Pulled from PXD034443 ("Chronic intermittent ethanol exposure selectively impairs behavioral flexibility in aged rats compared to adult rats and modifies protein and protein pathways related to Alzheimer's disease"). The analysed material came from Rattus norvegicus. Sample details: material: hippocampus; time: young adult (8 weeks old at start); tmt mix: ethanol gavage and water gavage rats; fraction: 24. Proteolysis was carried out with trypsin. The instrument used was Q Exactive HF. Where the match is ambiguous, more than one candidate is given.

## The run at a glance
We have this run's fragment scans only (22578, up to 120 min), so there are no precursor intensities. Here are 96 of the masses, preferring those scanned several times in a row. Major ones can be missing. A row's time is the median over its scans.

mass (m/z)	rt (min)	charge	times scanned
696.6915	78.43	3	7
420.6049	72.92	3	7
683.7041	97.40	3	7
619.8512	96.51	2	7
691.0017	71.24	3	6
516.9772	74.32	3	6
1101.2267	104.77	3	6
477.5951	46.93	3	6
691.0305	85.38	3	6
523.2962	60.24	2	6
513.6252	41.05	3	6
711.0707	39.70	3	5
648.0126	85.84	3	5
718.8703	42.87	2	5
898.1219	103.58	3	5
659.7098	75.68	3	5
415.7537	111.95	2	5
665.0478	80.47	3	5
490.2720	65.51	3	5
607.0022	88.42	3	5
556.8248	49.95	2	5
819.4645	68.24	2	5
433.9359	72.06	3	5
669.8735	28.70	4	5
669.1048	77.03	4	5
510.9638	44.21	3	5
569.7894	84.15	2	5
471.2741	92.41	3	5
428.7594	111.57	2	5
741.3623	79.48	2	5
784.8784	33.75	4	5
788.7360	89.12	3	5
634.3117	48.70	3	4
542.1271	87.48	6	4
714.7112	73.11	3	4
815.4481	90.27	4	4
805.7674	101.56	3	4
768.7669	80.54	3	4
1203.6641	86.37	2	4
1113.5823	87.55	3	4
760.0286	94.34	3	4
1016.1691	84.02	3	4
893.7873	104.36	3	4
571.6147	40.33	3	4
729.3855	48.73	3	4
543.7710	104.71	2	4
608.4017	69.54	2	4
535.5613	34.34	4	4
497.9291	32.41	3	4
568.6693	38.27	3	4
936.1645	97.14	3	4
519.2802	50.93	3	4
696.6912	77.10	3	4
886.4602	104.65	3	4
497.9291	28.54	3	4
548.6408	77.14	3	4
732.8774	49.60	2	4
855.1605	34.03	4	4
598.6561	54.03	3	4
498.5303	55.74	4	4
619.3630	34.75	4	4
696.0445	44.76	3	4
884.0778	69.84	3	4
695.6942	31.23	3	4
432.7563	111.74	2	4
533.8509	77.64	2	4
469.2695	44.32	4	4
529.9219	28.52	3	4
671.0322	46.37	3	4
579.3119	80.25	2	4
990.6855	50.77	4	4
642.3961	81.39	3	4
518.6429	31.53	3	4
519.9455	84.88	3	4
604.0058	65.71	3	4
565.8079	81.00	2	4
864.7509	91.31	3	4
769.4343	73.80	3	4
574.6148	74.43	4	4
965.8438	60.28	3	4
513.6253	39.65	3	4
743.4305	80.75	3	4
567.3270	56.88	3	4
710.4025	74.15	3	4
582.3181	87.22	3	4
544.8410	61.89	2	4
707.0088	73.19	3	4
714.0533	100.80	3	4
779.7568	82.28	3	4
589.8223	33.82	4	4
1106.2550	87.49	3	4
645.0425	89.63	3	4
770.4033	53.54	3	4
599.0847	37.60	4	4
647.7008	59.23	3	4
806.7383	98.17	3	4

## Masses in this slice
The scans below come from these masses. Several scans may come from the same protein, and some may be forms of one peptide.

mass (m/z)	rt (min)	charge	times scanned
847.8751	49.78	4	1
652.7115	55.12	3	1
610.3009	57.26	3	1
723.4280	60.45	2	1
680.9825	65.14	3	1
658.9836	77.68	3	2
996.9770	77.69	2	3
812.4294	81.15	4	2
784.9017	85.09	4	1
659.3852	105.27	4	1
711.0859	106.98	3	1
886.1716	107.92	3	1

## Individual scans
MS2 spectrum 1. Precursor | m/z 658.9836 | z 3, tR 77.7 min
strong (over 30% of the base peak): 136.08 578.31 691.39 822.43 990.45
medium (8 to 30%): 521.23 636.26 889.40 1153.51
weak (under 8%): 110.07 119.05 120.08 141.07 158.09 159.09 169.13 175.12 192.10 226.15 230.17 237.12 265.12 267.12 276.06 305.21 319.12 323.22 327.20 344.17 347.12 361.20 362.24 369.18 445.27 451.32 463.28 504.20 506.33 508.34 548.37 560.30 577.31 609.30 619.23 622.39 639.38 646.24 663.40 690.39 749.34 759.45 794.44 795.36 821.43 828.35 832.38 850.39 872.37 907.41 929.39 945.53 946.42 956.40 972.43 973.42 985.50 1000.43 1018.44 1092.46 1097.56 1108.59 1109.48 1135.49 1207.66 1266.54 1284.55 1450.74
Ions assigned: none
Possible peptides: unidentified

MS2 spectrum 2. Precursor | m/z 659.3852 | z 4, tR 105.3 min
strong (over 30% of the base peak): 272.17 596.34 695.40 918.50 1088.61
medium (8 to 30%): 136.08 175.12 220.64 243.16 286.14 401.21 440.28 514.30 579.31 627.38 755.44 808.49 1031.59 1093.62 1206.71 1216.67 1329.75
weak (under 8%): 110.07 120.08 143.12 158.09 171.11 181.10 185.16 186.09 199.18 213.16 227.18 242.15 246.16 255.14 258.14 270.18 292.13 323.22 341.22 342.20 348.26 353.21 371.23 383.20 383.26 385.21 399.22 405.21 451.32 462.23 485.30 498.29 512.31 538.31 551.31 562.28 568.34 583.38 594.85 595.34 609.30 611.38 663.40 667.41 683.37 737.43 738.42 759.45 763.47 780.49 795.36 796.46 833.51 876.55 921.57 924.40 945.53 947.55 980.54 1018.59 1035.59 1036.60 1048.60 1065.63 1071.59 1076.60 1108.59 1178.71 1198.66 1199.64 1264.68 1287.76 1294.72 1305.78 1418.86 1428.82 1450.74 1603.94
Ions assigned:
m/z 175.12: y1 +R
m/z 272.17: y2 +P
m/z 401.21: y3 +E
m/z 514.30: y4 +L
m/z 627.38: y5 +L
m/z 755.44: y6 +Q
m/z 918.50: y7 +Y
m/z 1031.59: y8 +L
m/z 1088.61: y9 +G
m/z 1216.67: y10 +Q
m/z 1329.75: y11 +L
m/z 1428.82: y12 +V
m/z 596.34: b2 +[TMTpro]-YQ
m/z 695.40: b3 +V
m/z 808.49: b4 +L
m/z 921.57: b5 +L
m/z 1036.60: b6 +D
m/z 1093.62: b7 +G
m/z 1206.71: b8 +L
m/z 1305.78: b9 +V
m/z 1418.86: b10 +L
m/z 1603.94: b12 +QG
m/z 158.09: y1-NH3
m/z 255.14: y2-NH3
m/z 383.20: y3-H2O
m/z 737.43: y6-H2O
m/z 738.42: y6-NH3
m/z 1071.59: y9-NH3
m/z 1198.66: y10-H2O
m/z 1199.64: y10-NH3
m/z 579.31: b2-NH3
m/z 1018.59: b6-H2O
m/z 1076.60: b7-NH3
m/z 1287.76: b9-H2O
m/z 440.28: a1
m/z 568.34: a2
m/z 667.41: a3
m/z 780.49: a4
m/z 1065.63: a7
m/z 1178.71: a8
m/z 143.12: int(GL-CO)
m/z 171.11: int(GL)
m/z 185.16: int(VL-CO)
m/z 186.09: int(QG)
m/z 199.18: int(LL-CO)
m/z 213.16: int(VL)
m/z 227.18: int(LL)
m/z 242.15: int(LQ)
m/z 270.18: int(GLV)
m/z 286.14: int(LDG)
m/z 292.13: int(YQ)
m/z 341.22: int(QVL)
m/z 342.20: int(LLD)
m/z 385.21: int(DGLV)
m/z 399.22: int(LLDG)
m/z 405.21: int(LYQ)
m/z 462.23: int(QGLY)
m/z 136.08: immonium Y
Possible peptides:
1. [TMTpro]-YQVLLDGLVLQGLYQLLEPR (confidence 0.99)

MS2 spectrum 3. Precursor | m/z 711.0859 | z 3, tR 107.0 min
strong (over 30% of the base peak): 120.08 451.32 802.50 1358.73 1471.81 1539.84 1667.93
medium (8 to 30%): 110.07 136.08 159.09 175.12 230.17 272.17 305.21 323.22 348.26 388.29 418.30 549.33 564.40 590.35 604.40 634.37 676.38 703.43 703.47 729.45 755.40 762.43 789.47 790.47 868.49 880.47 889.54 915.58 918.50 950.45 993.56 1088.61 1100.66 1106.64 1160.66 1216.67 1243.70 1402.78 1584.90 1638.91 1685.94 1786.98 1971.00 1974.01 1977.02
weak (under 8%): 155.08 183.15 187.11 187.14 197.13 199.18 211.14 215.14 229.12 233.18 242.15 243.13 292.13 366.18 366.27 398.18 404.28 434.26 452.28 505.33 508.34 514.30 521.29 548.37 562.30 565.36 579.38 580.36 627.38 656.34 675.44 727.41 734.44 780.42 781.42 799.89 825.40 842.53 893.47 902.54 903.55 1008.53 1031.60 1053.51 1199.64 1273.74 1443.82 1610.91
Compared with scan 2, the neutral mass is about 503.28 Da lighter. Shared peaks include scan 2's y1, y2, y4, y5, y7, y8, y9 and y10. Moved by the same mass: scan 2's b5 to 418.30 (b1 here), b7 to 590.35 (b3 here), b8 to 703.43 (b4 here), b9 to 802.50 (b5 here), b10 to 915.58 (b6 here).
Ions assigned:
m/z 175.12: y1 +R
m/z 272.17: y2 +P
m/z 514.30: y4 +LE
m/z 627.38: y5 +L
m/z 918.50: y7 +YQ
m/z 1031.60: y8 +L
m/z 1088.61: y9 +G
m/z 1216.67: y10 +Q
m/z 418.30: b1 +[TMTpro]-L
m/z 590.35: b3 +DG
m/z 703.43: b4 +L
m/z 802.50: b5 +V
m/z 915.58: b6 +L
m/z 1100.66: b8 +QG
m/z 1199.64: y10-NH3
m/z 505.33: a2
m/z 675.44: a4
m/z 136.08: immonium Y
m/z 305.21: whole tag
Possible peptides:
1. [TMTpro]-LDGLVLQGLYQLLEPR (confidence 0.99)

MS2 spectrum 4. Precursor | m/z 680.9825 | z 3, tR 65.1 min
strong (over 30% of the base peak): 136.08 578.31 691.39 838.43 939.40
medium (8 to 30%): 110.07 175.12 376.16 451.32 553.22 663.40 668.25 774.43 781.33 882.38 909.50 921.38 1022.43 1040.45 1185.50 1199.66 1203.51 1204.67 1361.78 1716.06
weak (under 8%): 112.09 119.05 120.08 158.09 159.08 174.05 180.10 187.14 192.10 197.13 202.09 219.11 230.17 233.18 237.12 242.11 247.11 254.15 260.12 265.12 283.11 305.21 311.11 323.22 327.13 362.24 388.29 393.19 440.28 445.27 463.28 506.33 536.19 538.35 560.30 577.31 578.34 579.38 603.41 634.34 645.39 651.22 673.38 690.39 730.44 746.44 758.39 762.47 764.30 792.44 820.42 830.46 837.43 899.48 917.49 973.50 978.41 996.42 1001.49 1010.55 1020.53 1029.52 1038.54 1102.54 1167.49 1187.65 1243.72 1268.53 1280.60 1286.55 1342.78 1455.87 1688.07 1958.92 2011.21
Ions assigned:
m/z 175.12: y1 +R
m/z 393.19: y2 +W[Dioxidation]
m/z 553.22: y3 +C[Carbamidomethyl]
m/z 668.25: y4 +D
m/z 781.33: y5 +L
m/z 882.38: y6 +T
m/z 939.40: y7 +G
m/z 1040.45: y8 +T
m/z 1203.51: y9 +Y
m/z 362.24: b1 +[TMTpro]-G
m/z 463.28: b2 +T
m/z 578.31: b3 +D
m/z 691.39: b4 +I
m/z 838.43: b5 +M[Oxidation]
m/z 1001.49: b6 +Y
m/z 1102.54: b7 +T
m/z 158.09: y1-NH3
m/z 376.16: y2-NH3
m/z 536.19: y3-NH3
m/z 651.22: y4-NH3
m/z 764.30: y5-NH3
m/z 921.38: y7-H2O
m/z 1022.43: y8-H2O
m/z 1185.50: y9-H2O
m/z 1286.55: y10-CH4SO
m/z 445.27: b2-H2O
m/z 560.30: b3-H2O
m/z 673.38: b4-H2O
m/z 774.43: b5-CH4SO
m/z 820.42: b5-H2O
m/z 1038.54: b7-CH4SO
m/z 663.40: a4
m/z 973.50: a6
m/z 159.08: int(TG)
m/z 237.12: int(YT-CO)
m/z 242.11: int(TGT-H2O)
m/z 247.11: int(YT-H2O)
m/z 260.12: int(TGT)
m/z 265.12: int(YT)
m/z 283.11: int(M[Oxidation]Y-CO)
m/z 311.11: int(M[Oxidation]Y)
m/z 112.09: immonium R-NH3
m/z 136.08: immonium Y
m/z 305.21: whole tag
Possible peptides:
1. [TMTpro]-GTDIM[Oxidation]YTGTLDC[Carbamidomethyl]W[Dioxidation]R (confidence 0.90)

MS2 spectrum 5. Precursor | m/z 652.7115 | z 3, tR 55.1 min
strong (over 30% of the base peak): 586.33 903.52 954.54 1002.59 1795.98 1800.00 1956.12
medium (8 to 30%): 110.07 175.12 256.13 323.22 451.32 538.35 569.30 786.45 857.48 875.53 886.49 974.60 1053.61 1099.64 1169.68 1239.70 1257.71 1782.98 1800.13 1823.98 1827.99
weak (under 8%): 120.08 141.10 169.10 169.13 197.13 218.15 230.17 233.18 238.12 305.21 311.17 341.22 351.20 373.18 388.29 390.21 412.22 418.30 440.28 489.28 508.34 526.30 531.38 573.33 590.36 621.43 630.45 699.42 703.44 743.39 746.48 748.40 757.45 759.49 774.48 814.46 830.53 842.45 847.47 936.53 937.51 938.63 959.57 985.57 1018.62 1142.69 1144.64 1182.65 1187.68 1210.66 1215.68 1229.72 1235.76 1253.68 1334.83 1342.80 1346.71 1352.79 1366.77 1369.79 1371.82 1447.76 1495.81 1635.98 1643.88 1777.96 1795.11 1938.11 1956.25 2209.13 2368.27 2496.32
Ions assigned:
m/z 175.12: y1 +R
m/z 390.21: y3 +NT
m/z 489.28: y4 +V
m/z 586.33: y5 +P
m/z 699.42: y6 +I
m/z 786.45: y7 +S
m/z 857.48: y8 +A
m/z 954.54: y9 +P
m/z 1053.61: y10 +V
m/z 1182.65: y11 +E
m/z 1253.68: y12 +A
m/z 1366.77: y13 +L
m/z 1495.81: y14 +E
m/z 748.40: y14++
m/z 590.36: b2 +[TMTpro]-RE
m/z 703.44: b3 +L
m/z 774.48: b4 +A
m/z 903.52: b5 +E
m/z 1002.59: b6 +V
m/z 1099.64: b7 +P
m/z 1257.71: b9 +AS
m/z 373.18: y3-NH3
m/z 569.30: y5-NH3
m/z 936.53: y9-H2O
m/z 937.51: y9-NH3
m/z 573.33: b2-NH3
m/z 757.45: b4-NH3
m/z 886.49: b5-NH3
m/z 985.57: b6-NH3
m/z 1239.70: b9-H2O
m/z 1352.79: b10-H2O
m/z 746.48: a4
m/z 875.53: a5
m/z 974.60: a6
m/z 1229.72: a9
m/z 1956.12: parent
m/z 141.10: int(PA-CO)
m/z 169.10: int(PA)
m/z 169.13: int(VP-CO)
m/z 197.13: int(VP)
m/z 238.12: int(PAS-H2O)
m/z 256.13: int(PAS)
m/z 311.17: int(PVN)
m/z 412.22: int(PVNT)
m/z 305.21: whole tag
Possible peptides:
1. [TMTpro]-RELAEVPASIPVNTR (confidence 0.99)

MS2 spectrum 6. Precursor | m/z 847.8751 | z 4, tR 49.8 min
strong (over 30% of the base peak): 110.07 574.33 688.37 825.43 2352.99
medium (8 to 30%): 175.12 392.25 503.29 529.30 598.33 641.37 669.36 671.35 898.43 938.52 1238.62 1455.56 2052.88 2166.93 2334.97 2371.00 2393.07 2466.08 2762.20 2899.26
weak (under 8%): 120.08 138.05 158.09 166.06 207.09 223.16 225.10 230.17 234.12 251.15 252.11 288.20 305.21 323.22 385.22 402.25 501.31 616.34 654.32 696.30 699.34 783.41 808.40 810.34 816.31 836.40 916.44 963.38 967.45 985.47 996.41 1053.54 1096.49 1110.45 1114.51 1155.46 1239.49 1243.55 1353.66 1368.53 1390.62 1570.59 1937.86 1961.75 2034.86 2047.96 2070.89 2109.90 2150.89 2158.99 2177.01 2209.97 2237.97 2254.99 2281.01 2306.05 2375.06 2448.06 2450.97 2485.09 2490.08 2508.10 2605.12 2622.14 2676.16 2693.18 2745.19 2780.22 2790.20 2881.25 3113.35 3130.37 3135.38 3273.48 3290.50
Ions assigned: none
Possible peptides: none found

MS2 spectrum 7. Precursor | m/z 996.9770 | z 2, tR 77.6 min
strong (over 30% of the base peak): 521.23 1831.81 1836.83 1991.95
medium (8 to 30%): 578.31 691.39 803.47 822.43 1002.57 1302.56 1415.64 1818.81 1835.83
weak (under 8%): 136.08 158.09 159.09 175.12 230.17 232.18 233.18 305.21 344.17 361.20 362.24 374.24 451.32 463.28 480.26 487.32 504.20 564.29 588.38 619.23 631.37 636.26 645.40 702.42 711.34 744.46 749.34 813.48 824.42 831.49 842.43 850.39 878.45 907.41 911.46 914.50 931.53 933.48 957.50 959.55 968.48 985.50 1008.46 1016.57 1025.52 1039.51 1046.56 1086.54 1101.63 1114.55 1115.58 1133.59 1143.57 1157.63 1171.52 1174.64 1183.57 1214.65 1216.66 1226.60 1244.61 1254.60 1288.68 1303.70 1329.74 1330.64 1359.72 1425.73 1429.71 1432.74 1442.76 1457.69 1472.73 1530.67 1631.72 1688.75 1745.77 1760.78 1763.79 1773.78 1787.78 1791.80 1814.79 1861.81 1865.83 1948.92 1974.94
Compared with scan 4, the neutral mass is about 47.99 Da lighter. Shared peaks include that scan's b1, b2, b3, b4 and y1.
Ions assigned:
m/z 175.12: y1 +R
m/z 361.20: y2 +W
m/z 521.23: y3 +C[Carbamidomethyl]
m/z 636.26: y4 +D
m/z 749.34: y5 +L
m/z 850.39: y6 +T
m/z 907.41: y7 +G
m/z 1008.46: y8 +T
m/z 1171.52: y9 +Y
m/z 1302.56: y10 +M
m/z 1415.64: y11 +I
m/z 1530.67: y12 +D
m/z 1631.72: y13 +T
m/z 362.24: b1 +[TMTpro]-G
m/z 463.28: b2 +T
m/z 578.31: b3 +D
m/z 691.39: b4 +I
m/z 822.43: b5 +M
m/z 985.50: b6 +Y
m/z 1086.54: b7 +T
m/z 1143.57: b8 +G
m/z 1244.61: b9 +T
m/z 1472.73: b11 +LD
m/z 158.09: y1-NH3
m/z 344.17: y2-NH3
m/z 504.20: y3-NH3
m/z 619.23: y4-NH3
m/z 1226.60: b9-H2O
m/z 957.50: a6
m/z 1115.58: a8
m/z 136.08: immonium Y
m/z 159.09: immonium W
m/z 305.21: whole tag
Possible peptides:
1. [TMTpro]-GTDIMYTGTLDC[Carbamidomethyl]WR (confidence 0.99)

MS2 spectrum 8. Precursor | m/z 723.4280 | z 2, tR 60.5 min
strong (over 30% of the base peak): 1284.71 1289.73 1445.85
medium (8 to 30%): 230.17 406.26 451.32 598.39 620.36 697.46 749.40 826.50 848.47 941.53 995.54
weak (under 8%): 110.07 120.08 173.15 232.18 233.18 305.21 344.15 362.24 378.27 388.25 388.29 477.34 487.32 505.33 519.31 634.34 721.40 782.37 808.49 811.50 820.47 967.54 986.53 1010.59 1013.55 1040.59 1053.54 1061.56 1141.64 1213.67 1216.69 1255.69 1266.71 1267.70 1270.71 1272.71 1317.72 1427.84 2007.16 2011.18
Ions assigned:
m/z 451.32: y1 +K[TMTpro]
m/z 598.39: y2 +F
m/z 697.46: y3 +V
m/z 826.50: y4 +E
m/z 941.53: y5 +D
m/z 1040.59: y6 +V
m/z 406.26: b1 +[TMTpro]-T
m/z 505.33: b2 +V
m/z 620.36: b3 +D
m/z 749.40: b4 +E
m/z 848.47: b5 +V
m/z 995.54: b6 +F
m/z 808.49: y4-H2O
m/z 487.32: b2-H2O
m/z 378.27: a1
m/z 477.34: a2
m/z 721.40: a4
m/z 820.47: a5
m/z 967.54: a6
m/z 1445.85: parent
m/z 344.15: int(VDE)
m/z 120.08: immonium F
m/z 305.21: whole tag
Possible peptides:
1. [TMTpro]-TVDEVFK[TMTpro] (confidence 0.99)

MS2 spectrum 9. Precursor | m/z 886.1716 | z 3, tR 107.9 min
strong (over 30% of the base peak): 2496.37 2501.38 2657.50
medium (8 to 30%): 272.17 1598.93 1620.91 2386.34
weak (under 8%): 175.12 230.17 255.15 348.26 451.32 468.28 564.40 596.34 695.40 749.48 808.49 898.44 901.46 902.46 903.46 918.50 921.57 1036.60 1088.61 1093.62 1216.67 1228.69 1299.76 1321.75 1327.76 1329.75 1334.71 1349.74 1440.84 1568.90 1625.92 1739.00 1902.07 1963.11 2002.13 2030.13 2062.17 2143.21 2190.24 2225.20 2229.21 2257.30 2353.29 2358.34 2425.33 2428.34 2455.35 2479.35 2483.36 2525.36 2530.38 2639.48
Ions assigned: none
Possible peptides: no peptide assigned

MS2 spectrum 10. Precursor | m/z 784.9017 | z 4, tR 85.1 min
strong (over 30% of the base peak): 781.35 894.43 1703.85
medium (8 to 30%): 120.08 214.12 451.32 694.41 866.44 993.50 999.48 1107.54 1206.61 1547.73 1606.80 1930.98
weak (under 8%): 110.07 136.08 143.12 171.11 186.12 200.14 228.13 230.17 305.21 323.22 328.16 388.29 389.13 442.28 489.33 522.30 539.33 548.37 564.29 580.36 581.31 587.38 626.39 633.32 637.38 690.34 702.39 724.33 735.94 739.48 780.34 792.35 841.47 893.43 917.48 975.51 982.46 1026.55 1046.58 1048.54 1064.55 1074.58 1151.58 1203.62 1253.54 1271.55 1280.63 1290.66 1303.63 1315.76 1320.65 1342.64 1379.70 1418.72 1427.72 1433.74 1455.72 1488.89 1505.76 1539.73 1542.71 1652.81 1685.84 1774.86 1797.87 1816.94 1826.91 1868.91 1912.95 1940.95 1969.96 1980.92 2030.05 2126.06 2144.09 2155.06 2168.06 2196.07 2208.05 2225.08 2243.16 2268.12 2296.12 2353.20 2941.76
Ions assigned:
m/z 451.32: y1 +K[TMTpro]
m/z 580.36: y2 +E
m/z 637.38: y3 +G
m/z 694.41: y4 +G
m/z 841.47: y5 +F
m/z 1026.55: y8 +GGA
m/z 1290.66: y10 +E[Cation:Na]I
m/z 1418.72: y12 +GA
m/z 1505.76: y13 +S
m/z 1606.80: y14 +T
m/z 1703.85: y15 +P
m/z 1816.94: y16 +I
m/z 1930.98: y17 +N
m/z 2030.05: y18 +V
m/z 2144.09: y19 +N
m/z 2243.16: y20 +V
m/z 564.29: b3 +[TMTpro]-GSD
m/z 724.33: b4 +C[Carbamidomethyl]
m/z 781.35: b5 +G
m/z 894.43: b6 +I
m/z 993.50: b7 +V
m/z 1107.54: b8 +N
m/z 1206.61: b9 +V
m/z 1320.65: b10 +N
m/z 1433.74: b11 +I
m/z 2168.06: b19
m/z 2225.08: b20 +G
m/z 2296.12: b21 +A
m/z 1685.84: y15-H2O
m/z 1912.95: y17-H2O
m/z 2126.06: y19-H2O
m/z 1303.63: b10-NH3
m/z 1980.92: b17-NH3
m/z 2208.05: b20-NH3
m/z 866.44: a6
m/z 2268.12: a21
m/z 143.12: int(GI-CO)
m/z 171.11: int(GI)
m/z 186.12: int(VN-CO)
m/z 200.14: int(NI-CO)
m/z 214.12: int(VN)
m/z 228.13: int(NI)
m/z 328.16: int(NVN)
m/z 120.08: immonium F
m/z 305.21: whole tag
Possible peptides:
1. [TMTpro]-GSDC[Carbamidomethyl]GIVNVNIPTSGAEIGGAFGGEK[TMTpro] and a sodium ion in place of a proton (+21.982 Da), position not fixed by the fragments (confidence 0.90)

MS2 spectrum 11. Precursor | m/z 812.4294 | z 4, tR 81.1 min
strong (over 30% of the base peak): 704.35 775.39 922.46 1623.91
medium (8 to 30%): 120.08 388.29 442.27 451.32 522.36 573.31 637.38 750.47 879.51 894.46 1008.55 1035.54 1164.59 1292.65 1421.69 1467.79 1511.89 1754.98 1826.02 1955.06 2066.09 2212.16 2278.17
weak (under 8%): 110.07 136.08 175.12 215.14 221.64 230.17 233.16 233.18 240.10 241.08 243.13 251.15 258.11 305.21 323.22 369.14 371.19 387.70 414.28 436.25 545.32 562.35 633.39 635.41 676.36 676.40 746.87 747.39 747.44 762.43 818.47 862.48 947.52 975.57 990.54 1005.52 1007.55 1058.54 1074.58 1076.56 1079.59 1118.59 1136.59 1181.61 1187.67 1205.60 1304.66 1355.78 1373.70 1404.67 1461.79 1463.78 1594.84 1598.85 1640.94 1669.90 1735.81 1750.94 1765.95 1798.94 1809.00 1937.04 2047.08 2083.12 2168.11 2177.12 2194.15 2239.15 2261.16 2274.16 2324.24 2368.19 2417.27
Ions assigned:
m/z 451.32: y1 +K[TMTpro]
m/z 522.36: y2 +A
m/z 637.38: y3 +D
m/z 750.47: y4 +I
m/z 879.51: y5 +E
m/z 1008.55: y6 +E
m/z 1079.59: y7 +A
m/z 1511.89: y8 +K[TMTpro]
m/z 1640.94: y9 +E
m/z 1754.98: y10 +N
m/z 1826.02: y11 +A
m/z 1955.06: y12 +E
m/z 2083.12: y13 +Q
m/z 2212.16: y14 +E
m/z 442.27: b1 +[TMTpro]-H
m/z 221.64: b1++
m/z 573.31: b2 +M
m/z 704.35: b3 +M
m/z 775.39: b4 +A
m/z 922.46: b5 +F
m/z 1035.54: b6 +I
m/z 1164.59: b7 +E
m/z 1292.65: b8 +Q
m/z 1421.69: b9 +E
m/z 746.87: b10++ +A
m/z 1735.81: b12 +NE
m/z 2168.11: b13 +K[TMTpro]
m/z 2239.15: b14 +A
m/z 2368.19: b15 +E
m/z 862.48: y5-NH3
m/z 990.54: y6-H2O
m/z 747.44: y8-H2O++
m/z 1623.91: y9-NH3
m/z 1809.00: y11-NH3
m/z 1937.04: y12-H2O
m/z 2066.09: y13-NH3
m/z 2194.15: y14-H2O
m/z 1404.67: b9-NH3
m/z 414.28: a1
m/z 545.32: a2
m/z 676.36: a3
m/z 747.39: a4
m/z 894.46: a5
m/z 1007.55: a6
m/z 1136.59: a7
m/z 215.14: int(IE-CO)
m/z 240.10: int(EQ-H2O)
m/z 243.13: int(IE)
m/z 258.11: int(EQ)
m/z 371.19: int(IEQ)
m/z 562.35: int(EK[TMTpro])
m/z 633.39: int(EK[TMTpro]A)
m/z 676.40: int(NEK[TMTpro])
m/z 762.43: int(EK[TMTpro]AE)
m/z 110.07: immonium H
m/z 120.08: immonium F
m/z 305.21: whole tag
Possible peptides:
1. [TMTpro]-HMMAFIEQEANEK[TMTpro]AEEIDAK[TMTpro] (confidence 0.99)

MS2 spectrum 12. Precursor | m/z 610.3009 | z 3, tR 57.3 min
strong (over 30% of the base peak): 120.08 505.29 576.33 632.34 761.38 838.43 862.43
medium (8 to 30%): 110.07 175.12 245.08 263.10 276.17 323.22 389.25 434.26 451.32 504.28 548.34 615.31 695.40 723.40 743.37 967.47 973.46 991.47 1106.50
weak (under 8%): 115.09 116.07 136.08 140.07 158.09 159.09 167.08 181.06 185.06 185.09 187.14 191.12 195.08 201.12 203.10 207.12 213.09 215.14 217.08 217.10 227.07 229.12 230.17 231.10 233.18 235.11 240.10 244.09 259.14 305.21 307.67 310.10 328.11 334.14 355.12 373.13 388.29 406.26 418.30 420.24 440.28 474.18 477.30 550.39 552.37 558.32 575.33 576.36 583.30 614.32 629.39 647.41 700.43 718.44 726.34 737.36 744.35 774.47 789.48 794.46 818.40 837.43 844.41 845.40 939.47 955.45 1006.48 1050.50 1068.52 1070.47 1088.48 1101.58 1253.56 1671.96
Ions assigned:
m/z 175.12: y1 +R
m/z 276.17: y2 +T
m/z 389.25: y3 +L
m/z 504.28: y4 +D
m/z 632.34: y5 +Q
m/z 761.38: y6 +E
m/z 862.43: y7 +T
m/z 991.47: y8 +E
m/z 1106.50: y9 +D
m/z 1253.56: y10 +F
m/z 434.26: b1 +[TMTpro]-E
m/z 505.29: b2 +A
m/z 576.33: b3 +A
m/z 723.40: b4 +F
m/z 838.43: b5 +D
m/z 967.47: b6 +E
m/z 1068.52: b7 +T
m/z 158.09: y1-NH3
m/z 259.14: y2-NH3
m/z 614.32: y5-H2O
m/z 615.31: y5-NH3
m/z 307.67: y5-H2O++
m/z 743.37: y6-H2O
m/z 744.35: y6-NH3
m/z 844.41: y7-H2O
m/z 845.40: y7-NH3
m/z 973.46: y8-H2O
m/z 1088.48: y9-H2O
m/z 558.32: b3-H2O
m/z 1050.50: b7-H2O
m/z 406.26: a1
m/z 477.30: a2
m/z 548.34: a3
m/z 695.40: a4
m/z 939.47: a6
m/z 187.14: int(LT-CO)
m/z 201.12: int(DL-CO)
m/z 203.10: int(ET-CO)
m/z 213.09: int(ET-H2O)
m/z 215.14: int(LT)
m/z 217.08: int(DE-CO)
m/z 227.07: int(DE-H2O)
m/z 229.12: int(DL)
m/z 231.10: int(ET)
m/z 235.11: int(FD-CO)
m/z 244.09: int(QD)
m/z 245.08: int(DE)
m/z 263.10: int(FD)
m/z 334.14: int(AFD)
m/z 355.12: int(EQD-H2O)
m/z 373.13: int(EQD)
m/z 474.18: int(TEQD)
m/z 120.08: immonium F
m/z 305.21: whole tag
Possible peptides:
1. [TMTpro]-EAAFDETEQDLTR (confidence 0.99)

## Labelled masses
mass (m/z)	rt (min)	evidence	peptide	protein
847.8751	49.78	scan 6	unknown	-
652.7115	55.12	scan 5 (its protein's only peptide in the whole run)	[TMTpro]-RELAEVPASIPVNTR	Lrrc4b (rests on one peptide)
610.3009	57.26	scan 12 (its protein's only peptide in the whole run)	[TMTpro]-EAAFDETEQDLTR	Rig1 (rests on one peptide)
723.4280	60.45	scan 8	[TMTpro]-TVDEVFK[TMTpro]	Plcl2
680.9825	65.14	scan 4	[TMTpro]-GTDIM[Oxidation]YTGTLDC[Carbamidomethyl]W[Dioxidation]R	Slc25a5
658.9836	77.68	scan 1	unknown	-
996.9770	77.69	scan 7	[TMTpro]-GTDIMYTGTLDC[Carbamidomethyl]WR	Slc25a5
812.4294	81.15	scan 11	[TMTpro]-HMMAFIEQEANEK[TMTpro]AEEIDAK[TMTpro]	Atp6v1e1
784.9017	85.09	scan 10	[TMTpro]-GSDC[Carbamidomethyl]GIVNVNIPTSGAEIGGAFGGEK[TMTpro] + a sodium ion in place of a proton (+21.982 Da) (site open)	Aldh7a1
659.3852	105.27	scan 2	[TMTpro]-YQVLLDGLVLQGLYQLLEPR	Atp6v1e1
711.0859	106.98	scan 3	[TMTpro]-LDGLVLQGLYQLLEPR	Atp6v1e1
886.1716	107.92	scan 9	unknown	-

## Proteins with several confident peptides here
- Scans 2, 3 and 11: 3 peptides of V-type proton ATPase subunit E 1 (Atp6v1e1, Q6PCU2). These scans cover residues 14-33 and 112-131 of its 226 residues.